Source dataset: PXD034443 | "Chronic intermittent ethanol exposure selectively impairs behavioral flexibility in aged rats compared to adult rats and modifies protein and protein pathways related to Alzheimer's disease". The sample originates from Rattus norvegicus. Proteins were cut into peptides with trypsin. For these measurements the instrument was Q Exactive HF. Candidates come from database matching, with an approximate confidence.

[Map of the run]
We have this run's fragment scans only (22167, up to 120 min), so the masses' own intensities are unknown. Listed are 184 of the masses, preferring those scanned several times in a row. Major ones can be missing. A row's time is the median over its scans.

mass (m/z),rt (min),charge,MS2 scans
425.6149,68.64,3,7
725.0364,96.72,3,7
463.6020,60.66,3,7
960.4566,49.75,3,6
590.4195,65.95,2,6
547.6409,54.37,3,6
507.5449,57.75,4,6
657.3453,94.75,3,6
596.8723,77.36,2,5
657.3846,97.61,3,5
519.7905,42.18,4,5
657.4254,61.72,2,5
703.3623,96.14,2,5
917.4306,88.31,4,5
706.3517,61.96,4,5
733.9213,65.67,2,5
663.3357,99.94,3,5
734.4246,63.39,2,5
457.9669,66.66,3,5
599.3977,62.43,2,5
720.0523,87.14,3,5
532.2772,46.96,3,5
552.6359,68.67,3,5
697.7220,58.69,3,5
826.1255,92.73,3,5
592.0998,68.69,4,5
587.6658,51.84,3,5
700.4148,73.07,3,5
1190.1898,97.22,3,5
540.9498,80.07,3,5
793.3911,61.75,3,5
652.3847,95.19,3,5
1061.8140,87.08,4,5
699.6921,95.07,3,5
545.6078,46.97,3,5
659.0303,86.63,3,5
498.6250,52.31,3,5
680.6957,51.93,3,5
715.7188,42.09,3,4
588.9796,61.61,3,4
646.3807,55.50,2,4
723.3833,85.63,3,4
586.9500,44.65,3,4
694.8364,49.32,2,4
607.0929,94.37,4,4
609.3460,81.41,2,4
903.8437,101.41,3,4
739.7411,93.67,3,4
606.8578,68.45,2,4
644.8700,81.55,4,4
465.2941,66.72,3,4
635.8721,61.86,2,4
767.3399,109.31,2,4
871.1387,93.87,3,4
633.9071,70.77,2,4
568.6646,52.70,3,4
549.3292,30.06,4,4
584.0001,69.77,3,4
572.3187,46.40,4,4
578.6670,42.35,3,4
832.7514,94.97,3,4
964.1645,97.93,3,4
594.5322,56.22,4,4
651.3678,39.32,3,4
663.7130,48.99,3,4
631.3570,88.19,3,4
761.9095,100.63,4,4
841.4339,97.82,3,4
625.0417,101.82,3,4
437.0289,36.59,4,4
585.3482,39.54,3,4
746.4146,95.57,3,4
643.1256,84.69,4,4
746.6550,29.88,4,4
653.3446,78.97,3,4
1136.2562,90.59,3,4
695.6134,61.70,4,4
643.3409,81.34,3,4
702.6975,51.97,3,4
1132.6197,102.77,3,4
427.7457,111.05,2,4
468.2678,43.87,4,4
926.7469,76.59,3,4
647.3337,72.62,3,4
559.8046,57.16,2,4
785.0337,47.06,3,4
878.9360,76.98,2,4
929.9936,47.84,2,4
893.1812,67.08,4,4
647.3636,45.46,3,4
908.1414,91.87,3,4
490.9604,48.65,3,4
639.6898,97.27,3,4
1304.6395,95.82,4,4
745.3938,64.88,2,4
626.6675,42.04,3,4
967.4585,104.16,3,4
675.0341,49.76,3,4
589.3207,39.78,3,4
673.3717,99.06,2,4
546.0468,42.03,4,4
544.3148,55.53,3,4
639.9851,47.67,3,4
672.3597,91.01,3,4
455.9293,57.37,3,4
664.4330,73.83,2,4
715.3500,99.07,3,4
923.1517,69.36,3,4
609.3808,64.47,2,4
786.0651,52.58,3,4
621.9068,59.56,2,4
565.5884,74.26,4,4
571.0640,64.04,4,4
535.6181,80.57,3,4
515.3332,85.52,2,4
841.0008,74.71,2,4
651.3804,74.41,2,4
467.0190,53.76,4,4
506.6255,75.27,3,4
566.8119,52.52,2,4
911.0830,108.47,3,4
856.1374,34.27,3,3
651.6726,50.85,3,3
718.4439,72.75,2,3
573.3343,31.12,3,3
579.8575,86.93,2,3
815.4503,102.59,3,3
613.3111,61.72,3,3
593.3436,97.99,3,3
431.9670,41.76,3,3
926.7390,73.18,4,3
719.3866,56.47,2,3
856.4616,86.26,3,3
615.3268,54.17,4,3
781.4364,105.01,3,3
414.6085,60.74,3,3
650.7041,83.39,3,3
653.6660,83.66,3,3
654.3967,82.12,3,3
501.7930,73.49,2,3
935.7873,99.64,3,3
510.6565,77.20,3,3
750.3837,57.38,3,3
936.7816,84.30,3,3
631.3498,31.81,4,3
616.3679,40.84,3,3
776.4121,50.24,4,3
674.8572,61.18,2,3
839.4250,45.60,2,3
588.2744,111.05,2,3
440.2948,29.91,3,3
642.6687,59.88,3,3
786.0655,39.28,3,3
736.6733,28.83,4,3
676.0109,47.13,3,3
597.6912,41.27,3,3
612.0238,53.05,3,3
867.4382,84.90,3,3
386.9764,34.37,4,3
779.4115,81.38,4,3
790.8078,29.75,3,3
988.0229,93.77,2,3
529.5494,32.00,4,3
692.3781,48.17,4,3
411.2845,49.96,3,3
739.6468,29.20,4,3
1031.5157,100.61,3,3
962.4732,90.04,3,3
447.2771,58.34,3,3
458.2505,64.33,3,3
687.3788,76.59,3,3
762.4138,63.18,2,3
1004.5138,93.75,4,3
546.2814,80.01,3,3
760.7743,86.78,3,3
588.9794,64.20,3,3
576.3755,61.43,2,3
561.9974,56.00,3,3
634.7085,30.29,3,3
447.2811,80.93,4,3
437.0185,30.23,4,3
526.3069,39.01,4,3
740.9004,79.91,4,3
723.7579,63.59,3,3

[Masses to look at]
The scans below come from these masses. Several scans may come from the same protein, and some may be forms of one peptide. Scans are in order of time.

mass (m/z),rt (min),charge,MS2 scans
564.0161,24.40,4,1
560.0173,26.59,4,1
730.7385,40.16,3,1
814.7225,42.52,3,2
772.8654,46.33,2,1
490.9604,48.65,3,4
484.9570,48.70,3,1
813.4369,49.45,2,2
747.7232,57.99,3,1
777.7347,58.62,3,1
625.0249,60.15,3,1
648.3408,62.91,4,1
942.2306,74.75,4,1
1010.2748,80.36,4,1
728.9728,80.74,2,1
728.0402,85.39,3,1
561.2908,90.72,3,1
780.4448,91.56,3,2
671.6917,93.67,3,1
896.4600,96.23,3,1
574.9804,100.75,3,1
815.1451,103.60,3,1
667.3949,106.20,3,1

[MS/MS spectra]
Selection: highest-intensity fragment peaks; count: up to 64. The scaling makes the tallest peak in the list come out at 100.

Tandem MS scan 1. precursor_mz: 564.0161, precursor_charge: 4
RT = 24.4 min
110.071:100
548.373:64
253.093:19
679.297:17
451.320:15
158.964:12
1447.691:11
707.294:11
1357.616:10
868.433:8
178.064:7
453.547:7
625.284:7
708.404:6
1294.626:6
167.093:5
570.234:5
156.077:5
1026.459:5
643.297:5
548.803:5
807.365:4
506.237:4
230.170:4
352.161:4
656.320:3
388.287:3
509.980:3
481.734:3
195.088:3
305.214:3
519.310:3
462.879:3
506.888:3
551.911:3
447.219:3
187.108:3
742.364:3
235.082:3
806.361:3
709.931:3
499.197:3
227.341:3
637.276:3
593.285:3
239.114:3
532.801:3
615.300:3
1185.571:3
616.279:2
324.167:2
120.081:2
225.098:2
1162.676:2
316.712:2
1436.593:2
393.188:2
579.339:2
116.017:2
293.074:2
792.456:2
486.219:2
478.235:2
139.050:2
Top hit: HDVM(+15.99)AHVHTFGHC(+57.02)C(+57.02)PK(+304.21)
How sure: 99%
Protein: Adenylosuccinate lyase (Adsl, A6HSY1)
Annotation:
m/z 110.07: H immonium
m/z 548.37: y2
m/z 253.09: b2
m/z 679.30: a6
m/z 451.32: y1
m/z 1447.69: y9
m/z 707.29: b6
m/z 868.43: y4
m/z 708.40: y3
m/z 167.09: int. GH-CO
m/z 570.23: b5
m/z 1026.46: b9-H2O
m/z 643.30: b6-CH4SO
m/z 506.24: b5-CH4SO
m/z 352.16: b3
m/z 195.09: int. GH
m/z 305.21: cleaved tag
m/z 742.36: b7-CH4SO
m/z 235.08: b2-H2O
m/z 806.36: b7
m/z 499.20: b4
m/z 239.11: int. HT
m/z 324.17: a3
m/z 120.08: F immonium
m/z 225.10: a2

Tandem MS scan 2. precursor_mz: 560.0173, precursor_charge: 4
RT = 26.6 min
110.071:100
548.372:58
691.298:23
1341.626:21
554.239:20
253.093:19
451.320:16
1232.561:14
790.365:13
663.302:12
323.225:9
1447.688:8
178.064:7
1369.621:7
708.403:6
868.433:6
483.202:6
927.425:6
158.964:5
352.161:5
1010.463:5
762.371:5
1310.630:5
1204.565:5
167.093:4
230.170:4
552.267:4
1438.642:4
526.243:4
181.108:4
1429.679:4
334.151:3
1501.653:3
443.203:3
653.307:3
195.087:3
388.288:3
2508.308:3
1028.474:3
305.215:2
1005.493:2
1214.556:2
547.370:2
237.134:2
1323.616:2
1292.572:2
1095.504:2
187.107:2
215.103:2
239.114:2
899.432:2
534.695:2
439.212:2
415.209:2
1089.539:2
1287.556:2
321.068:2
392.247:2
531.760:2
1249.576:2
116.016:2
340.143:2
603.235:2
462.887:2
Against scan 1, the neutral mass is about 16.00 Da lighter. Shared peaks include scan 1's b2, b3, y1, y2, y3, y4 and y9. Moved by the same mass: that scan's b4 to 483.20, b5 to 554.24, b6 to 691.30, b7 to 790.37.
Top hit: HDVMAHVHTFGHC(+57.02)C(+57.02)PK(+304.21)
How sure: 99%
Protein: Adenylosuccinate lyase (Adsl, A6HSY1)
Annotation:
m/z 110.07: H immonium
m/z 548.37: y2
m/z 691.30: b6
m/z 1341.63: a12
m/z 554.24: b5
m/z 253.09: b2
m/z 451.32: y1
m/z 1232.56: b11
m/z 790.37: b7
m/z 663.30: a6
m/z 1447.69: y9
m/z 1369.62: b12
m/z 708.40: y3
m/z 868.43: y4
m/z 483.20: b4
m/z 927.43: b8
m/z 352.16: b3
m/z 1010.46: b9-H2O
m/z 762.37: a7
m/z 1310.63: y8
m/z 1204.57: a11
m/z 167.09: int. GH-CO
m/z 526.24: a5
m/z 1429.68: y9-H2O
m/z 334.15: b3-H2O
m/z 443.20: int. HTFG
m/z 195.09: int. GH
m/z 1028.47: b9
m/z 305.22: cleaved tag
m/z 1005.49: y5
m/z 1214.56: b11-H2O
m/z 237.13: int. HV
m/z 187.11: int. DV-CO
m/z 215.10: int. DV
m/z 239.11: int. HT
m/z 899.43: a8
m/z 439.21: int. VMAH
m/z 321.07: int. C(+57.02)C(+57.02)
m/z 531.76: y6++
m/z 340.14: int. MAH

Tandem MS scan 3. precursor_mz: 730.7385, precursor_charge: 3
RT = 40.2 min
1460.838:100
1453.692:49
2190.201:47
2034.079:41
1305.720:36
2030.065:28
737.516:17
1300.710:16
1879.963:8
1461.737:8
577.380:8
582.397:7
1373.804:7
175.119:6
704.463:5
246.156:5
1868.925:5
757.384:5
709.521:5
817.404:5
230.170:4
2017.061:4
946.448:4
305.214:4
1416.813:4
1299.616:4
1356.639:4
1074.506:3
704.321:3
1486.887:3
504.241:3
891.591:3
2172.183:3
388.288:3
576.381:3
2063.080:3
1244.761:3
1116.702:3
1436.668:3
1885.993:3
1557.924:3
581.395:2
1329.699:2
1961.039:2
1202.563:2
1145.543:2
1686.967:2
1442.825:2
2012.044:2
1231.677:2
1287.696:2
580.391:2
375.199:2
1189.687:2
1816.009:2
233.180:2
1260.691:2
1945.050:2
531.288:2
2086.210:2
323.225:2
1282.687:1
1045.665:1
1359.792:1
Top hit: (+304.21)-K(+304.21)PGPGAQELAEEEAR
How sure: 99%
Protein: Similar to Sspn protein (Predicted) (Sspn, A6IN14)
Annotation:
m/z 1453.69: y14
m/z 2190.20: p
m/z 737.52: b1
m/z 1373.80: b8
m/z 175.12: y1
m/z 246.16: y2
m/z 709.52: a1
m/z 817.40: y7
m/z 946.45: y8
m/z 305.21: cleaved tag
m/z 1299.62: y12
m/z 1356.64: y13
m/z 1074.51: y9
m/z 704.32: y6
m/z 1486.89: b9
m/z 504.24: y4
m/z 891.59: b3
m/z 1244.76: b7
m/z 1116.70: b6
m/z 1436.67: y14-NH3
m/z 1557.92: b10
m/z 1202.56: y11
m/z 1145.54: y10
m/z 1686.97: b11
m/z 375.20: y3
m/z 1816.01: b12
m/z 1945.05: b13
m/z 1045.67: b5

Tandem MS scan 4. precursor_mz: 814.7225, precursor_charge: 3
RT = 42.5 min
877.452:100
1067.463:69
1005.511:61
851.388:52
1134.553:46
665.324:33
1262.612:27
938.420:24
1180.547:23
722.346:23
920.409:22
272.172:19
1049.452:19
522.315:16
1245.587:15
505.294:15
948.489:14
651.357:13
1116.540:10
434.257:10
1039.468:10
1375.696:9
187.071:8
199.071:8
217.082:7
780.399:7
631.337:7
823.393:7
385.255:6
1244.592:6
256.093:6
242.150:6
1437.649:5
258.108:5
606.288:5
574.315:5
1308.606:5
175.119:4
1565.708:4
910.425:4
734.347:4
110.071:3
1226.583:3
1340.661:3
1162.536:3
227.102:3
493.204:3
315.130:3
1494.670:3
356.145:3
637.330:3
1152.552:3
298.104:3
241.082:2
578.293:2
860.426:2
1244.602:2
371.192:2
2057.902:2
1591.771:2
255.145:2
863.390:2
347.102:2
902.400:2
Top hit: (+304.21)-EAC(+57.02)GESELQEGAPEEHLPR
How sure: 99%
Protein: DOP1 leucine zipper like protein B (Dop1b, A0ABK0LFK5)
Annotation:
m/z 877.45: y7
m/z 1067.46: b7
m/z 1005.51: y9
m/z 851.39: b5
m/z 1134.55: y10
m/z 665.32: b3
m/z 1262.61: y11
m/z 938.42: b6
m/z 1180.55: b8
m/z 722.35: b4
m/z 920.41: b6-H2O
m/z 272.17: y2
m/z 1049.45: b7-H2O
m/z 522.32: y4
m/z 1245.59: y11-NH3
m/z 505.29: b2
m/z 948.49: y8
m/z 651.36: y5
m/z 1116.54: y10-H2O
m/z 434.26: b1
m/z 1039.47: a7
m/z 1375.70: y12
m/z 187.07: int. GE
m/z 199.07: int. ES-H2O
m/z 217.08: int. ES
m/z 780.40: y6
m/z 823.39: a5
m/z 385.26: y3
m/z 242.15: int. LQ
m/z 1437.65: b10
m/z 258.11: int. QE
m/z 606.29: int. PEEHL
m/z 1308.61: b9
m/z 175.12: y1
m/z 1565.71: b12
m/z 910.43: a6
m/z 110.07: H immonium
m/z 1162.54: b8-H2O
m/z 227.10: int. PE
m/z 493.20: int. PEEH
m/z 315.13: int. QEG
m/z 1494.67: b11
m/z 356.15: int. PEE
m/z 637.33: a3
m/z 1152.55: a8
m/z 860.43: y7-NH3
m/z 1244.60: y11-H2O
m/z 371.19: int. ELQ
m/z 2057.90: b16
m/z 1591.77: y14
m/z 255.15: y2-NH3
m/z 347.10: int. C(+57.02)GE

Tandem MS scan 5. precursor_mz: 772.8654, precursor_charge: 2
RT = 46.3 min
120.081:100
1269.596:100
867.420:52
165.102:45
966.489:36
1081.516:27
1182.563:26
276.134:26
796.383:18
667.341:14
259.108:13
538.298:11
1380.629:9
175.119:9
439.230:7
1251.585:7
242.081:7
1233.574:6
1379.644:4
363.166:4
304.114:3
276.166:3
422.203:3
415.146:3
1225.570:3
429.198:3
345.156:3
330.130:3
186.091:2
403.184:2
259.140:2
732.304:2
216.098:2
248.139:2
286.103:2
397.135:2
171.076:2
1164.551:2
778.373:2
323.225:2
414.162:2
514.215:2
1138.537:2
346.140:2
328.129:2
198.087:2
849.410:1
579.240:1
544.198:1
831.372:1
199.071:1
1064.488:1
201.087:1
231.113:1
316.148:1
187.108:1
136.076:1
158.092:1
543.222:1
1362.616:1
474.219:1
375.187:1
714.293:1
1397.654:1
Top hit: FQSTDVAEEVYTR
How sure: 99%
Protein: Guanine deaminase (Gda, Q9WTT6)
Annotation:
m/z 120.08: F immonium
m/z 1269.60: y11
m/z 867.42: y7
m/z 966.49: y8
m/z 1081.52: y9
m/z 1182.56: y10
m/z 276.13: b2
m/z 796.38: y6
m/z 667.34: y5
m/z 259.11: b2-NH3
m/z 538.30: y4
m/z 1380.63: y12-NH3
m/z 175.12: y1
m/z 439.23: y3
m/z 1251.59: y11-H2O
m/z 1379.64: y12-H2O
m/z 363.17: b3
m/z 304.11: int. STD
m/z 276.17: y2
m/z 422.20: y3-NH3
m/z 429.20: int. VAEE
m/z 345.16: b3-H2O
m/z 330.13: int. AEE
m/z 403.18: int. STDV
m/z 259.14: y2-NH3
m/z 216.10: int. QS
m/z 248.14: a2
m/z 286.10: int. STD-H2O
m/z 1164.55: y10-H2O
m/z 778.37: y6-H2O
m/z 346.14: b3-NH3
m/z 198.09: int. QS-H2O
m/z 849.41: y7-H2O
m/z 579.24: b5
m/z 1064.49: y9-NH3
m/z 201.09: int. AE
m/z 316.15: int. TDV
m/z 136.08: Y immonium
m/z 158.09: y1-NH3
m/z 1397.65: y12

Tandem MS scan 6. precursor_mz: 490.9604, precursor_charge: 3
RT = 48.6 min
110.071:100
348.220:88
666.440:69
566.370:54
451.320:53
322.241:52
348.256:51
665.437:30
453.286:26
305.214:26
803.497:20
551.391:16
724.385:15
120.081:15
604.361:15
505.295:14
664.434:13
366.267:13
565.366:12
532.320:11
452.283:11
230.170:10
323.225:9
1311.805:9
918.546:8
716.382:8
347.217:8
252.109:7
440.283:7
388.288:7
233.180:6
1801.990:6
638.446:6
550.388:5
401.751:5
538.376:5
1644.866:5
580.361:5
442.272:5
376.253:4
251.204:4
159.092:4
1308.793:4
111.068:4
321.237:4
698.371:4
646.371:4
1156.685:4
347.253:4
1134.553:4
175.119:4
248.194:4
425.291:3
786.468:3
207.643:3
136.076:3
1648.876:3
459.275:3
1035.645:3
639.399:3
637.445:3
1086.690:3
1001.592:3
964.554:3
Top hit: (+304.21)-AEVLDSTK(+304.21)
How sure: 95%
Protein: Cytochrome b-c1 complex subunit Rieske, mitochondrial (Uqcrfs1, P20788)
Annotation:
m/z 451.32: y1
m/z 348.26: a1
m/z 305.21: cleaved tag
m/z 604.36: b3
m/z 505.30: b2
m/z 376.25: b1
m/z 639.40: y3

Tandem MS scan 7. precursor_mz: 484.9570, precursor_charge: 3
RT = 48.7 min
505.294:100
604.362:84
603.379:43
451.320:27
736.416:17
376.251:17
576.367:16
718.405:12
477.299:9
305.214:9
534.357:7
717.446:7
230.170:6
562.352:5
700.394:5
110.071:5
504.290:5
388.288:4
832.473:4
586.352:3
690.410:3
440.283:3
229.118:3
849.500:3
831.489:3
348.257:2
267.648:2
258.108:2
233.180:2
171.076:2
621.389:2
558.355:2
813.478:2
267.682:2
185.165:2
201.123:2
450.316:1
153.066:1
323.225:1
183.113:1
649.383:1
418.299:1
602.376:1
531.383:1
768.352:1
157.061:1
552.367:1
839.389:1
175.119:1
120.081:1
Compared with scan 6, this peptide measures about 18.01 Da lighter. Recurring here: scan 6's b1, b2, b3 and y1. Moved by the same mass: that scan's y3 to 621.39.
Top hit: (+304.21)-AEVLDST(-18.01)K(+304.21)
How sure: 60%
Could also be: (+304.21)-AEVLDS(-18.01)TK(+304.21), 25%
Positional isomers that this scan does not fully resolve.
Protein: Cytochrome b-c1 complex subunit Rieske, mitochondrial (Uqcrfs1, P20788)
Annotation (first sequence):
m/z 505.29: b2
m/z 604.36: b3
m/z 603.38: y3-H2O
m/z 451.32: y1
m/z 736.42: y4
m/z 376.25: b1
m/z 576.37: a3
m/z 718.41: y4-H2O
m/z 477.30: a2
m/z 305.21: cleaved tag
m/z 534.36: y2
m/z 717.45: b4
m/z 832.47: b5
m/z 586.35: b3-H2O
m/z 229.12: int. EV
m/z 849.50: y5
m/z 831.49: y5-H2O
m/z 348.26: a1
m/z 171.08: int. ST(-18.01)
m/z 621.39: y3
m/z 267.68: y2++
m/z 201.12: int. EV-CO
m/z 153.07: int. ST(-18.01)-H2O

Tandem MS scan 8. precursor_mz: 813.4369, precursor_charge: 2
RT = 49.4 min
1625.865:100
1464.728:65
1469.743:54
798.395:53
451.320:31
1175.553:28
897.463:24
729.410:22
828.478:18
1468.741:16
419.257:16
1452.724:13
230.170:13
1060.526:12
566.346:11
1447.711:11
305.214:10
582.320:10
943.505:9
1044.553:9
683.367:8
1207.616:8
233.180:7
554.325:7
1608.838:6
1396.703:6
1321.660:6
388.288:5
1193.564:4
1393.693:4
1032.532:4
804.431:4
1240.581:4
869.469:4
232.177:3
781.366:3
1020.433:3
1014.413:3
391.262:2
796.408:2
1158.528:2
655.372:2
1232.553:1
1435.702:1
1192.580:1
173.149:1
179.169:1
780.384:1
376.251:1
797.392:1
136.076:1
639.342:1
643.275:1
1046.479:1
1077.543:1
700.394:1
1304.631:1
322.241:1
Top hit: (+304.21)-NYTDVYDK(+304.21)
How sure: 99%
Protein: Guanine deaminase (Gda, Q9WTT6)
Annotation:
m/z 1625.87: p
m/z 798.40: b4
m/z 451.32: y1
m/z 1175.55: b7
m/z 897.46: b5
m/z 729.41: y3
m/z 828.48: y4
m/z 419.26: b1
m/z 1060.53: b6
m/z 566.35: y2
m/z 305.21: cleaved tag
m/z 582.32: b2
m/z 943.51: y5
m/z 1044.55: y6
m/z 683.37: b3
m/z 1207.62: y7
m/z 554.33: a2
m/z 1032.53: a6
m/z 804.43: p-H2O++
m/z 869.47: a5
m/z 781.37: b4-NH3
m/z 391.26: a1
m/z 1158.53: b7-NH3
m/z 655.37: a3
m/z 780.38: b4-H2O
m/z 136.08: Y immonium

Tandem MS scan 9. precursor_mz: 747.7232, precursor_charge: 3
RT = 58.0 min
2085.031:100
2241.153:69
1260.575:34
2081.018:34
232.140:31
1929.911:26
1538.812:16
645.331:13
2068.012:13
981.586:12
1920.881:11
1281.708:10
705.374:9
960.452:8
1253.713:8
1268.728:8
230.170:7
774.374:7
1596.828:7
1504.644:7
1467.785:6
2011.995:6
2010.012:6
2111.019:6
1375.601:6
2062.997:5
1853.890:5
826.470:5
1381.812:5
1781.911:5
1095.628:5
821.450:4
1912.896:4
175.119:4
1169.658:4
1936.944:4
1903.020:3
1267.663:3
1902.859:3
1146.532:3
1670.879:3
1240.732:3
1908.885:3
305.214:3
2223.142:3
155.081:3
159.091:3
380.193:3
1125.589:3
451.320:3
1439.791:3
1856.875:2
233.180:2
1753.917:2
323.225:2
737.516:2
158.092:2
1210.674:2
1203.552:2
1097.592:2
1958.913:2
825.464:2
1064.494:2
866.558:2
Top hit: (+304.21)-K(+304.21)EDGGWWEGQIN(+0.98)GR
How sure: 98%
Protein: SH3 domain-containing kinase-binding protein 1 (Sh3kbp1, Q925Q9)
Annotation:
m/z 2241.15: p
m/z 1260.58: y11
m/z 232.14: y2
m/z 645.33: y6
m/z 981.59: b3
m/z 1281.71: b6
m/z 960.45: y8
m/z 1253.71: a6
m/z 774.37: y7
m/z 1596.83: b8
m/z 1504.64: y13
m/z 1467.79: b7
m/z 2010.01: b12
m/z 1375.60: y12
m/z 1781.91: b10
m/z 1095.63: b5
m/z 175.12: y1
m/z 1146.53: y9
m/z 305.21: cleaved tag
m/z 159.09: W immonium
m/z 1439.79: a7
m/z 1753.92: a10
m/z 737.52: b1
m/z 158.09: y1-NH3
m/z 1203.55: y10
m/z 866.56: b2

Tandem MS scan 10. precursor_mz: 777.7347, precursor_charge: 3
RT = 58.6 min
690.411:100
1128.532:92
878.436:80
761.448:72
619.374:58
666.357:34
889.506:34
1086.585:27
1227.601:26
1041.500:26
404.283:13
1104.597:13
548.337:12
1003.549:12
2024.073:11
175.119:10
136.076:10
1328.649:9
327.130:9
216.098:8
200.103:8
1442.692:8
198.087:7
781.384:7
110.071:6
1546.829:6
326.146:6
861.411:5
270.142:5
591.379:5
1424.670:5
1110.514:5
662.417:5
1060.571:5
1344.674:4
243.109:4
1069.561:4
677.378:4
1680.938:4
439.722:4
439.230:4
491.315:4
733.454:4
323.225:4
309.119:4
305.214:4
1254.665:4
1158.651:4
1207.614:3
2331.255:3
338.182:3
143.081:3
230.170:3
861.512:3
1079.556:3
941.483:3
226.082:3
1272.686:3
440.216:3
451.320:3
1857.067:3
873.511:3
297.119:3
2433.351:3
Top hit: (+304.21)-VSGAAAQNTVSYPDNLTYR
How sure: 99%
Protein: Diacylglycerol O-acyltransferase 1 (Dgat1, Q9ERM3)
Annotation:
m/z 690.41: b5
m/z 1128.53: y9
m/z 878.44: y7
m/z 761.45: b6
m/z 619.37: b4
m/z 666.36: y5
m/z 889.51: b7
m/z 1086.59: b9-H2O
m/z 1227.60: y10
m/z 1041.50: y8
m/z 404.28: b1
m/z 1104.60: b9
m/z 548.34: b3
m/z 1003.55: b8
m/z 175.12: y1
m/z 136.08: Y immonium
m/z 1328.65: y11
m/z 327.13: int. PDN
m/z 216.10: int. NT
m/z 200.10: int. AQ
m/z 1442.69: y12
m/z 198.09: int. NT-H2O
m/z 781.38: y6
m/z 861.41: y7-NH3
m/z 591.38: a4
m/z 1424.67: y12-H2O
m/z 1110.51: y9-H2O
m/z 662.42: a5
m/z 243.11: int. QN
m/z 439.72: y7++
m/z 439.23: y3
m/z 491.32: b2
m/z 733.45: a6
m/z 305.21: cleaved tag
m/z 338.18: y2
m/z 143.08: int. AA
m/z 861.51: a7
m/z 1272.69: b11-H2O
m/z 440.22: int. PDNL

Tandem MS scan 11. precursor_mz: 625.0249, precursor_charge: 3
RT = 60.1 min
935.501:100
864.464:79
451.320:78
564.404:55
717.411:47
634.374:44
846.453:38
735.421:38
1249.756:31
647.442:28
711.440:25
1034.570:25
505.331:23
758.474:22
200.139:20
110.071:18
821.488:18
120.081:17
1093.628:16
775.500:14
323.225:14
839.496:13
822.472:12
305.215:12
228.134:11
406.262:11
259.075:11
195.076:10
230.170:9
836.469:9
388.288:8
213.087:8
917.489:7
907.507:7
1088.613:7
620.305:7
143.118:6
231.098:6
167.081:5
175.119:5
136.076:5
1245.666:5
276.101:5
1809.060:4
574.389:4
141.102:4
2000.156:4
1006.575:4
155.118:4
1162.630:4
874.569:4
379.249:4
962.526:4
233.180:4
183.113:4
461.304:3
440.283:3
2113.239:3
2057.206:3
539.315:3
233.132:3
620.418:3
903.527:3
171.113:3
Top hit: (+304.21)-TVETEAVQM(+15.99)LK(+304.21)
How sure: 99%
Protein: Serine/threonine-protein phosphatase 2A 56 kDa regulatory subunit (Ppp2r5d, A0A8I6A6K6)
Annotation:
m/z 935.50: b6
m/z 864.46: b5
m/z 451.32: y1
m/z 564.40: y2
m/z 717.41: b4-H2O
m/z 634.37: b3
m/z 846.45: b5-H2O
m/z 735.42: b4
m/z 647.44: y3-CH4SO
m/z 711.44: y3
m/z 1034.57: b7
m/z 505.33: b2
m/z 200.14: int. VQ-CO
m/z 821.49: y4-H2O
m/z 775.50: y4-CH4SO
m/z 839.50: y4
m/z 822.47: y4-NH3
m/z 305.22: cleaved tag
m/z 228.13: int. VQ
m/z 406.26: b1
m/z 836.47: a5
m/z 213.09: int. ET-H2O
m/z 917.49: b6-H2O
m/z 907.51: a6
m/z 143.12: int. AV-CO
m/z 231.10: int. ET
m/z 1245.67: b9-CH4SO
m/z 276.10: int. QM(+15.99)
m/z 1006.58: a7
m/z 1162.63: b8
m/z 874.57: y5-CH4SO
m/z 171.11: int. AV

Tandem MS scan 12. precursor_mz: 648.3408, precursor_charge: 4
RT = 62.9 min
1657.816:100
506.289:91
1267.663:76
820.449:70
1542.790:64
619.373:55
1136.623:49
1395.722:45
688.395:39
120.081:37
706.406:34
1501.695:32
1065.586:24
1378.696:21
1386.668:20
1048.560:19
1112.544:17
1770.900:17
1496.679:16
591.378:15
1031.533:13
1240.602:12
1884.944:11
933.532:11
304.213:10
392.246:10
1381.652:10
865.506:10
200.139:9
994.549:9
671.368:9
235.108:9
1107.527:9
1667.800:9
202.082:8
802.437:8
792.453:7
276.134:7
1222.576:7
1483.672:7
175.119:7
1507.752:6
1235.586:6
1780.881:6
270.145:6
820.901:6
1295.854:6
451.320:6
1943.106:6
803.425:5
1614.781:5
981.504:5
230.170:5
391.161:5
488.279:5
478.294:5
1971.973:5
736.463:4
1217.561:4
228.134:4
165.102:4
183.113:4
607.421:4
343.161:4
Top hit: (+304.21)-SNLSNIDFQMAAEEEK(+304.21)R
How sure: 99%
Protein: Adenylosuccinate lyase (Adsl, A6HSY1)
Annotation:
m/z 1657.82: y11
m/z 506.29: b2
m/z 1267.66: y8
m/z 820.45: b5
m/z 1542.79: y10
m/z 619.37: b3
m/z 1136.62: y7
m/z 1395.72: y9
m/z 688.40: b4-H2O
m/z 120.08: F immonium
m/z 706.41: b4
m/z 1065.59: y6
m/z 1378.70: y9-NH3
m/z 1048.56: b7
m/z 1770.90: y12
m/z 591.38: a3
m/z 1031.53: b7-NH3
m/z 1884.94: y13
m/z 933.53: b6
m/z 304.21: y2++
m/z 392.25: b1
m/z 865.51: y4
m/z 200.14: int. NL-CO
m/z 994.55: y5
m/z 202.08: int. SN
m/z 802.44: b5-H2O
m/z 792.45: a5
m/z 276.13: int. FQ
m/z 175.12: y1
m/z 1507.75: b11-H2O
m/z 820.90: y11-NH3++
m/z 803.43: b5-NH3
m/z 391.16: int. DFQ
m/z 488.28: b2-H2O
m/z 478.29: a2
m/z 1971.97: y14
m/z 736.46: y3
m/z 228.13: int. NL
m/z 607.42: y2
m/z 343.16: int. NID

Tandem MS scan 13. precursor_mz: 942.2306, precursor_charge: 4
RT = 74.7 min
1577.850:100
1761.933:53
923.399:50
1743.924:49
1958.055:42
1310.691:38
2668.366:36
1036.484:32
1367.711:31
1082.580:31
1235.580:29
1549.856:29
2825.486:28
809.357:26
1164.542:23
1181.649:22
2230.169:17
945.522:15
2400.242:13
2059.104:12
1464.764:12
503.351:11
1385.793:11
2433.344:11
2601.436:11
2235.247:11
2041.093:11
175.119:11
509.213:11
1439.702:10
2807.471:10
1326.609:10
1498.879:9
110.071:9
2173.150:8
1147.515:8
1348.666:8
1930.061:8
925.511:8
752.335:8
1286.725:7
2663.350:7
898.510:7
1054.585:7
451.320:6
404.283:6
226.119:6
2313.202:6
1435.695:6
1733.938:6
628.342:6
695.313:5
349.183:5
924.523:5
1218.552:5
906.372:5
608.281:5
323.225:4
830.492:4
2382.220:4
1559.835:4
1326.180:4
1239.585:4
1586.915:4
Top hit: (+304.21)-VVPTEDHVEGPLPSPVTNGTSLAQLNGGSVC(+57.02)SSR
How sure: 99%
Protein: Na(+)/H(+) exchange regulatory cofactor NHE-RF2 (Nherf2, Q920G2)
Annotation:
m/z 1577.85: b12
m/z 1761.93: b14
m/z 923.40: y9
m/z 1743.92: b14-H2O
m/z 1958.06: b16
m/z 1310.69: b9
m/z 1036.48: y10
m/z 1367.71: b10
m/z 1082.58: b7
m/z 1235.58: y12
m/z 1549.86: a12
m/z 2825.49: b25-H2O
m/z 809.36: y8
m/z 1164.54: y11
m/z 1181.65: b8
m/z 2230.17: b19
m/z 945.52: b6
m/z 2400.24: b21-H2O
m/z 2059.10: b17
m/z 1464.76: b11
m/z 503.35: b2
m/z 2041.09: b17-H2O
m/z 175.12: y1
m/z 509.21: y4
m/z 110.07: H immonium
m/z 2173.15: b18
m/z 1147.52: y11-NH3
m/z 1348.67: y13
m/z 1930.06: a16
m/z 752.34: y7
m/z 1054.59: a7
m/z 404.28: b1
m/z 2313.20: b20-H2O
m/z 1435.70: y14
m/z 1733.94: a14
m/z 695.31: y6
m/z 349.18: y3
m/z 1218.55: y12-NH3
m/z 906.37: y9-NH3
m/z 608.28: y5
m/z 830.49: b5
m/z 1559.84: b12-H2O

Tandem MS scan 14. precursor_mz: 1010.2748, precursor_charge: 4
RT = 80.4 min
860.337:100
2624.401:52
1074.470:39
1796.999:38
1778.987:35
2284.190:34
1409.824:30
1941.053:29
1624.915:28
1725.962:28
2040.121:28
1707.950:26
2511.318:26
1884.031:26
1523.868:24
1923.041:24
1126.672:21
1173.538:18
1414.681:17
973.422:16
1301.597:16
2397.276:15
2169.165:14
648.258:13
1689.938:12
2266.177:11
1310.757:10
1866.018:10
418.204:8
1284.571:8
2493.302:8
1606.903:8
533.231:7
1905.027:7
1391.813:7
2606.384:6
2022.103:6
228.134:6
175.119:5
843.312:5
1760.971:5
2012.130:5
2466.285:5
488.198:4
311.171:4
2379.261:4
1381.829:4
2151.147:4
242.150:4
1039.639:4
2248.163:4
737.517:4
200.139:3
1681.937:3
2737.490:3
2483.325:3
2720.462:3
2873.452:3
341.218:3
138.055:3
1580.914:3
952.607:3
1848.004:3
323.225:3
Top hit: (+304.21)-K(+304.21)TNSSPSVNTTASGVEDLNIIQVTIPDDDNER
How sure: 99%
Protein: General transcription factor II-I (Gtf2i, Q5U2Y1)
Annotation:
m/z 860.34: y7
m/z 2624.40: b20
m/z 1074.47: y9
m/z 1797.00: b12
m/z 1778.99: b12-H2O
m/z 2284.19: b17
m/z 1409.82: b8
m/z 1941.05: b14
m/z 1624.92: b10
m/z 1725.96: b11
m/z 2040.12: b15
m/z 1707.95: b11-H2O
m/z 2511.32: b19
m/z 1884.03: b13
m/z 1523.87: b9
m/z 1923.04: b14-H2O
m/z 1126.67: b5
m/z 1173.54: y10
m/z 1414.68: y12
m/z 973.42: y8
m/z 1301.60: y11
m/z 2397.28: b18
m/z 2169.17: b16
m/z 648.26: y5
m/z 2266.18: b17-H2O
m/z 1310.76: b7
m/z 1866.02: b13-H2O
m/z 418.20: y3
m/z 1284.57: y11-NH3
m/z 2493.30: b19-H2O
m/z 1606.90: b10-H2O
m/z 533.23: y4
m/z 1391.81: b8-H2O
m/z 2606.38: b20-H2O
m/z 2022.10: b15-H2O
m/z 228.13: int. LN
m/z 175.12: y1
m/z 843.31: y7-NH3
m/z 2012.13: a15
m/z 2379.26: b18-H2O
m/z 1381.83: a8
m/z 2151.15: b16-H2O
m/z 242.15: int. IQ
m/z 1039.64: b4
m/z 737.52: b1
m/z 200.14: int. LN-CO
m/z 2737.49: b21
m/z 2483.33: a19
m/z 2720.46: b21-NH3
m/z 341.22: int. LNI
m/z 952.61: b3

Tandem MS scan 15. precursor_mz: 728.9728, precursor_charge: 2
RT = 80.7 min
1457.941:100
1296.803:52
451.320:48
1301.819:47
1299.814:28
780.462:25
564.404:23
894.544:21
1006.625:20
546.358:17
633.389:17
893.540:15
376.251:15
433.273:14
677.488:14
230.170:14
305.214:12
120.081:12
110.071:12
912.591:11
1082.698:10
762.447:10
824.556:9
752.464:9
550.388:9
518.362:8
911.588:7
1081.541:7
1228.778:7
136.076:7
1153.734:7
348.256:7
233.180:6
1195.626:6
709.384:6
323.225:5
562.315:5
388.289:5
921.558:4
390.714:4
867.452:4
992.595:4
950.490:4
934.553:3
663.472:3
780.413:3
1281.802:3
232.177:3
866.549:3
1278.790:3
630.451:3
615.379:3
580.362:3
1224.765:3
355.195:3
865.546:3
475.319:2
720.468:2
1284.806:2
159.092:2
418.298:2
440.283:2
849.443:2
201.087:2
Top hit: (+304.21)-AGISFIIK(+304.21)
How sure: 99%
Protein: General transcription factor II-I (Gtf2i, Q5U2Y1)
Annotation:
m/z 451.32: y1
m/z 780.46: b5
m/z 564.40: y2
m/z 1006.63: b7
m/z 546.36: b3
m/z 633.39: b4
m/z 893.54: b6
m/z 376.25: b1
m/z 433.27: b2
m/z 677.49: y3
m/z 305.21: cleaved tag
m/z 120.08: F immonium
m/z 762.45: b5-H2O
m/z 824.56: y4
m/z 752.46: a5
m/z 518.36: a3
m/z 911.59: y5
m/z 348.26: a1
m/z 615.38: b4-H2O
m/z 865.55: a6

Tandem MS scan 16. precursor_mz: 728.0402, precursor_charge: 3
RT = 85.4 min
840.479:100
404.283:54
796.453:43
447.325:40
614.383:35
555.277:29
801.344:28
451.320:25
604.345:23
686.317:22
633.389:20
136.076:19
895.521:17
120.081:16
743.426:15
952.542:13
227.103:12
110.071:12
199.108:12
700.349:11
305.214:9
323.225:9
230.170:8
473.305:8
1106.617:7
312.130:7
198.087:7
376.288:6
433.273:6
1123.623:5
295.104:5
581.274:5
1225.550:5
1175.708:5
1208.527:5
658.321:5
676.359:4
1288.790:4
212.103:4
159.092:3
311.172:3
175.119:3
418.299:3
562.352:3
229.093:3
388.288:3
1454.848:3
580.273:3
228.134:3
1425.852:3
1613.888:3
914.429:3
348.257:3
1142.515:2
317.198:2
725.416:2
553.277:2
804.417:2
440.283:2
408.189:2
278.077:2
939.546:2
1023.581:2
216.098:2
Top hit: (+304.21)-VC(+47.98)MDLNNTVPEYK(+304.21)
How sure: 90%
Protein: Guanine deaminase (Gda, Q9WTT6)
Annotation:
m/z 840.48: y4
m/z 404.28: b1
m/z 614.38: y2
m/z 555.28: b2
m/z 801.34: b4
m/z 451.32: y1
m/z 686.32: b3
m/z 136.08: Y immonium
m/z 743.43: y3
m/z 227.10: int. PE
m/z 199.11: int. PE-CO
m/z 305.21: cleaved tag
m/z 198.09: int. NT-H2O
m/z 376.29: a1
m/z 1225.55: b8-H2O
m/z 658.32: a3
m/z 229.09: int. NN
m/z 228.13: int. LN
m/z 914.43: b5
m/z 1142.52: b7
m/z 725.42: y3-H2O
m/z 939.55: y5
m/z 216.10: int. NT

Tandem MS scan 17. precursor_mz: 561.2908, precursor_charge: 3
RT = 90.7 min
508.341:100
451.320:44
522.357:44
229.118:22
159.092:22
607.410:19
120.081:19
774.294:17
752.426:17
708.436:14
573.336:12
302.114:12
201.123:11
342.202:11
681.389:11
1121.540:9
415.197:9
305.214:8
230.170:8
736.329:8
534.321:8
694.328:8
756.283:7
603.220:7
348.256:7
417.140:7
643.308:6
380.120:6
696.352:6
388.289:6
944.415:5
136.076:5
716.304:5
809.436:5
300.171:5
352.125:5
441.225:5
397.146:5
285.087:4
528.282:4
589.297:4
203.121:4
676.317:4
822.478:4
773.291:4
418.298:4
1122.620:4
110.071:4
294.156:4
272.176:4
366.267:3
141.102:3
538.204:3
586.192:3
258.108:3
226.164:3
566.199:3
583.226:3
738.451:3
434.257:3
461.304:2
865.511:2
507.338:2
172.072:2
Top hit: VELWDWDMVGK(+304.21)
How sure: 99%
Protein: RAS protein activator like 1 (Rasal1, D3ZHY9)
Annotation:
m/z 508.34: y2
m/z 451.32: y1
m/z 229.12: b2
m/z 159.09: W immonium
m/z 607.41: y3
m/z 302.11: int. WD
m/z 201.12: a2
m/z 342.20: b3
m/z 415.20: int. LWD
m/z 305.21: cleaved tag
m/z 603.22: int. WDWD
m/z 417.14: int. DWD
m/z 643.31: b5
m/z 944.42: b7
m/z 300.17: int. LW
m/z 528.28: b4
m/z 272.18: int. LW-CO
m/z 226.16: y1++
m/z 738.45: y4

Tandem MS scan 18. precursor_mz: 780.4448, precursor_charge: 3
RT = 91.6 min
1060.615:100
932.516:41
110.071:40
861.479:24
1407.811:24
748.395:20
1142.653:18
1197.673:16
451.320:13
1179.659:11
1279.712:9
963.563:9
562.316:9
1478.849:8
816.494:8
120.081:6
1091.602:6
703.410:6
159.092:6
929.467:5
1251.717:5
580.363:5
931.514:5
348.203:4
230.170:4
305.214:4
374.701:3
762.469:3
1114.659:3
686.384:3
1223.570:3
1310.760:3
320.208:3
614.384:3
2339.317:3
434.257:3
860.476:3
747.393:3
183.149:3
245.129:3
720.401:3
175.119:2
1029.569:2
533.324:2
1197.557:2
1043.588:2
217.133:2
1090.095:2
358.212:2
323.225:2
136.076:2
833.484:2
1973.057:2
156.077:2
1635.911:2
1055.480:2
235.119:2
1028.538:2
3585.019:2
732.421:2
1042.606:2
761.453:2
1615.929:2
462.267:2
Top hit: (+304.21)-EQWLAPLHPFLLQSISR
How sure: 99%
Protein: RAS protein activator like 1 (Rasal1, D3ZHY9)
Annotation:
m/z 1060.62: y9
m/z 932.52: b5
m/z 110.07: H immonium
m/z 861.48: b4
m/z 1407.81: y12
m/z 748.40: b3
m/z 1142.65: b7
m/z 1197.67: y10
m/z 1179.66: y10-H2O
m/z 1279.71: b8
m/z 963.56: y8
m/z 562.32: b2
m/z 1478.85: y13
m/z 816.49: y7
m/z 120.08: F immonium
m/z 703.41: y6
m/z 159.09: W immonium
m/z 1251.72: a8
m/z 348.20: int. PLH
m/z 305.21: cleaved tag
m/z 1114.66: a7
m/z 686.38: y6-NH3
m/z 1310.76: y11
m/z 2339.32: p
m/z 434.26: b1
m/z 245.13: int. PF
m/z 720.40: a3
m/z 175.12: y1
m/z 1029.57: b6
m/z 1043.59: y9-NH3
m/z 217.13: int. PF-CO
m/z 358.21: y3-NH3
m/z 833.48: a4
m/z 235.12: int. HP
m/z 1042.61: y9-H2O
m/z 462.27: y4

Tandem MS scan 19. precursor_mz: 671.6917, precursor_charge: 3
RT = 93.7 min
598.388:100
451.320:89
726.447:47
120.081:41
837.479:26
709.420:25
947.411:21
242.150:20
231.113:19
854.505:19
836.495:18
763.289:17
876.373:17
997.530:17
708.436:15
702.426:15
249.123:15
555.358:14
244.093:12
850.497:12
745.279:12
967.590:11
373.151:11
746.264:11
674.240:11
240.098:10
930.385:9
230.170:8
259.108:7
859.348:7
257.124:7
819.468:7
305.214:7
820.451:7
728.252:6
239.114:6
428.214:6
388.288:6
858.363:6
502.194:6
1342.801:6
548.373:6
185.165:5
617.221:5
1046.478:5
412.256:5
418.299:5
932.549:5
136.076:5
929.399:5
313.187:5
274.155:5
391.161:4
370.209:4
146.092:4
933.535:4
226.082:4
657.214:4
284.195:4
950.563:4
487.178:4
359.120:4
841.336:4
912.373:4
Top hit: EFNEDGALAVLQQFK(+304.21)
How sure: 99%
Protein: Heterogeneous nuclear ribonucleoprotein Q (Syncrip, M0R735)
Annotation:
m/z 598.39: y2
m/z 451.32: y1
m/z 726.45: y3
m/z 120.08: F immonium
m/z 837.48: y4-NH3
m/z 709.42: y3-NH3
m/z 947.41: b9
m/z 242.15: int. LQ
m/z 854.51: y4
m/z 836.50: y4-H2O
m/z 763.29: b7
m/z 876.37: b8
m/z 708.44: y3-H2O
m/z 249.12: a2
m/z 244.09: int. NE
m/z 745.28: b7-H2O
m/z 967.59: y5
m/z 373.15: b3-H2O
m/z 746.26: b7-NH3
m/z 674.24: b6-H2O
m/z 930.39: b9-NH3
m/z 259.11: b2-H2O
m/z 859.35: b8-NH3
m/z 257.12: int. QQ
m/z 305.21: cleaved tag
m/z 858.36: b8-H2O
m/z 502.19: b4-H2O
m/z 617.22: b5-H2O
m/z 1046.48: b10
m/z 412.26: int. AVLQ
m/z 929.40: b9-H2O
m/z 313.19: int. GALA
m/z 391.16: b3
m/z 370.21: int. LQQ
m/z 226.08: int. NE-H2O
m/z 284.20: int. LAV
m/z 950.56: y5-NH3
m/z 359.12: int. NED

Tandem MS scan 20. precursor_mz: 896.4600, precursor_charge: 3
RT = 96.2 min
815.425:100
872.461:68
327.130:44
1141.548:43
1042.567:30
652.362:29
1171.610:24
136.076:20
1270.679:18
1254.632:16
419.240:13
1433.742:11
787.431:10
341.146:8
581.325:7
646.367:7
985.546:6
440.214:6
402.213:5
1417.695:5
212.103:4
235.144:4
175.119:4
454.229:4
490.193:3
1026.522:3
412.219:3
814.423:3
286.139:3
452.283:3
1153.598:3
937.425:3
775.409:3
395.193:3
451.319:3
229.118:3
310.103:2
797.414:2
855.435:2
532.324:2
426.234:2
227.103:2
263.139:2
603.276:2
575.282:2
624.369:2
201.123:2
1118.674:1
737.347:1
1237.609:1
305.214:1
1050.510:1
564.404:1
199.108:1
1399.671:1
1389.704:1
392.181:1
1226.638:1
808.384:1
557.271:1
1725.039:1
Top hit: (+304.21)-FEAYPNDLYVEGLPENIPFR
How sure: 99%
Protein: General transcription factor II-I (Gtf2i, Q5U2Y1)
Annotation:
m/z 815.43: b4
m/z 872.46: y7
m/z 327.13: int. PND
m/z 1141.55: b7
m/z 1042.57: y9
m/z 652.36: b3
m/z 1171.61: y10
m/z 136.08: Y immonium
m/z 1270.68: y11
m/z 1254.63: b8
m/z 419.24: y3
m/z 1433.74: y12
m/z 787.43: a4
m/z 341.15: int. PEN
m/z 581.33: b2
m/z 646.37: y5
m/z 985.55: y8
m/z 440.21: int. PNDL
m/z 402.21: y3-NH3
m/z 1417.70: b9
m/z 212.10: int. PN
m/z 235.14: int. YV-CO
m/z 175.12: y1
m/z 454.23: int. LPEN
m/z 490.19: int. YPND
m/z 1026.52: b6
m/z 286.14: int. VEG
m/z 452.28: b1
m/z 1153.60: y10-H2O
m/z 775.41: y6
m/z 229.12: int. DL
m/z 797.41: b4-H2O
m/z 855.44: y7-NH3
m/z 532.32: y4
m/z 227.10: int. PE
m/z 263.14: int. YV
m/z 603.28: int. PNDLY
m/z 624.37: a3
m/z 201.12: int. DL-CO
m/z 1237.61: b8-NH3
m/z 305.21: cleaved tag
m/z 199.11: int. PE-CO
m/z 1389.70: a9
m/z 392.18: int. DLY
m/z 1226.64: a8

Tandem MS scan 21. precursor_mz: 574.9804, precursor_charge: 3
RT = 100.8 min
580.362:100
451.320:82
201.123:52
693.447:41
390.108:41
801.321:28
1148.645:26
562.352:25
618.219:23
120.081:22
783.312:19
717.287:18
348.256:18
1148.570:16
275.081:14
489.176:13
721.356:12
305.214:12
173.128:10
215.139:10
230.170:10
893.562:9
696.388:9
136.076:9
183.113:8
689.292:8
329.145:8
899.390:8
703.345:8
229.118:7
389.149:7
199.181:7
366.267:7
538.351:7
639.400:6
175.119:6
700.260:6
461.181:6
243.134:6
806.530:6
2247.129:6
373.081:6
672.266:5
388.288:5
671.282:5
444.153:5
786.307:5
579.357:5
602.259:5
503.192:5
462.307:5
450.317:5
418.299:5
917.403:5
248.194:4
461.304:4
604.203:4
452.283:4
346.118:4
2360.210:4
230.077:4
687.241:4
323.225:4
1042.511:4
Top hit: no peptide assigned

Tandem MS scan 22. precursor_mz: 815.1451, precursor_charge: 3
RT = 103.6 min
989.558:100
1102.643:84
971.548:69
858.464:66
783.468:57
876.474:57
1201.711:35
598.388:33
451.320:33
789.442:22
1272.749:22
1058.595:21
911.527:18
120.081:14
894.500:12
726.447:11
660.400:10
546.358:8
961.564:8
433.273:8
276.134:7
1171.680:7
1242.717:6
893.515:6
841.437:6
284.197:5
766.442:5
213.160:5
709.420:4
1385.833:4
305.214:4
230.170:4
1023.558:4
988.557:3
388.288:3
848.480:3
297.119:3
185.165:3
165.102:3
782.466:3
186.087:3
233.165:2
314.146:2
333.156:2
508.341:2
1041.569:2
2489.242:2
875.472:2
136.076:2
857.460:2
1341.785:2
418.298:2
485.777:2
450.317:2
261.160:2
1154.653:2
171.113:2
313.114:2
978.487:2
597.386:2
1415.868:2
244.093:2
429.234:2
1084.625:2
Top hit: (+304.21)-QLNESIIVALFQGQFK(+304.21)
How sure: 99%
Protein: Ubiquitin carboxyl-terminal hydrolase 8 (Usp8, D3ZN39)
Annotation:
m/z 989.56: b6
m/z 1102.64: b7
m/z 971.55: b6-H2O
m/z 858.46: b5-H2O
m/z 783.47: y4
m/z 876.47: b5
m/z 1201.71: b8
m/z 598.39: y2
m/z 451.32: y1
m/z 789.44: b4
m/z 1272.75: b9
m/z 1058.60: y6
m/z 911.53: y5
m/z 120.08: F immonium
m/z 894.50: y5-NH3
m/z 726.45: y3
m/z 660.40: b3
m/z 546.36: b2
m/z 961.56: a6
m/z 433.27: b1
m/z 276.13: int. FQ
m/z 1171.68: y7
m/z 1242.72: y8
m/z 284.20: int. IVA
m/z 766.44: y4-NH3
m/z 213.16: int. IV
m/z 709.42: y3-NH3
m/z 1385.83: b10
m/z 305.21: cleaved tag
m/z 848.48: a5
m/z 185.17: int. IV-CO
m/z 186.09: int. QG
m/z 233.17: int. LF-CO
m/z 314.15: int. QGQ
m/z 333.16: int. FQG
m/z 1041.57: y6-NH3
m/z 1341.79: y9
m/z 261.16: int. LF
m/z 1154.65: y7-NH3
m/z 171.11: int. VA
m/z 244.09: int. NE
m/z 1084.63: b7-H2O

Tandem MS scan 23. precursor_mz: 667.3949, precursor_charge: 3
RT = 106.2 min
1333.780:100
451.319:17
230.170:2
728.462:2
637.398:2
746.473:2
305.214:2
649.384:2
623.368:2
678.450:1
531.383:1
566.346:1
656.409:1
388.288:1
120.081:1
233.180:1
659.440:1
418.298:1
Top hit: (+304.21)-IIQSLLDEFWK(+304.21)
How sure: 99%
Protein: Vacuolar protein sorting-associated protein 37A (Vps37a, A6JPV3)
Annotation:
m/z 451.32: y1
m/z 728.46: b4-H2O
m/z 637.40: y2
m/z 746.47: b4
m/z 305.21: cleaved tag
m/z 531.38: b2
m/z 120.08: F immonium
m/z 659.44: b3
m/z 418.30: b1

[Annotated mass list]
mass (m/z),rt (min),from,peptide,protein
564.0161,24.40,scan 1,HDVM(+15.99)AHVHTFGHC(+57.02)C(+57.02)PK(+304.21),Adsl
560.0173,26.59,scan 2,HDVMAHVHTFGHC(+57.02)C(+57.02)PK(+304.21),Adsl
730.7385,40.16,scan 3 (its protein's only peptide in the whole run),(+304.21)-K(+304.21)PGPGAQELAEEEAR,Sspn (rests on one peptide)
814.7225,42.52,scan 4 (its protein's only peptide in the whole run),(+304.21)-EAC(+57.02)GESELQEGAPEEHLPR,Dop1b (rests on one peptide)
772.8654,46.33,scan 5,FQSTDVAEEVYTR,Gda
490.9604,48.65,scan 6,(+304.21)-AEVLDSTK(+304.21),Uqcrfs1
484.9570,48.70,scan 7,(+304.21)-AEVLDST(-18.01)K(+304.21) (site uncertain),Uqcrfs1
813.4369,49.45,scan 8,(+304.21)-NYTDVYDK(+304.21),Gda
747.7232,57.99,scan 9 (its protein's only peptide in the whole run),(+304.21)-K(+304.21)EDGGWWEGQIN(+0.98)GR,Sh3kbp1 (rests on one peptide)
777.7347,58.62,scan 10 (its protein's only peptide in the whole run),(+304.21)-VSGAAAQNTVSYPDNLTYR,Dgat1 (rests on one peptide)
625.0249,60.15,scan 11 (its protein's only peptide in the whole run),(+304.21)-TVETEAVQM(+15.99)LK(+304.21),Ppp2r5d (rests on one peptide)
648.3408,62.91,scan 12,(+304.21)-SNLSNIDFQMAAEEEK(+304.21)R,Adsl
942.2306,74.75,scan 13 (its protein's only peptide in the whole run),(+304.21)-VVPTEDHVEGPLPSPVTNGTSLAQLNGGSVC(+57.02)SSR,Nherf2 (rests on one peptide)
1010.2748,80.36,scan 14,(+304.21)-K(+304.21)TNSSPSVNTTASGVEDLNIIQVTIPDDDNER,Gtf2i
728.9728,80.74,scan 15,(+304.21)-AGISFIIK(+304.21),Gtf2i
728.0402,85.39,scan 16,(+304.21)-VC(+47.98)MDLNNTVPEYK(+304.21),Gda
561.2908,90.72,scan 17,VELWDWDMVGK(+304.21),Rasal1
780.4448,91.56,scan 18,(+304.21)-EQWLAPLHPFLLQSISR,Rasal1
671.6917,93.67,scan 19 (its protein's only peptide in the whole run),EFNEDGALAVLQQFK(+304.21),Syncrip (rests on one peptide)
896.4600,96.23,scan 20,(+304.21)-FEAYPNDLYVEGLPENIPFR,Gtf2i
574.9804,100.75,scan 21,no label,-
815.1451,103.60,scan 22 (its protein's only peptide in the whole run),(+304.21)-QLNESIIVALFQGQFK(+304.21),Usp8 (rests on one peptide)
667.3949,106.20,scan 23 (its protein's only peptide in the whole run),(+304.21)-IIQSLLDEFWK(+304.21),Vps37a (rests on one peptide)

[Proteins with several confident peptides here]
- Scans 1, 2 and 12: 2 peptides of Adenylosuccinate lyase (Adsl, A6HSY1). These scans cover residues 67-83 and 86-101 of its 484 residues.
- Scans 5, 8 and 16: 3 peptides of Guanine deaminase (Gda, Q9WTT6). These scans cover residues 114-126, 169-181 and 260-267 of its 454 residues.
- Scans 14, 15 and 20: 3 peptides of General transcription factor II-I (Gtf2i, Q5U2Y1). These scans cover residues 178-185, 476-495 and 808-839 of its 979 residues.
- Scans 17 and 18: 2 peptides of RAS protein activator like 1 (Rasal1, D3ZHY9). These scans cover residues 198-208 and 520-536 of its 801 residues.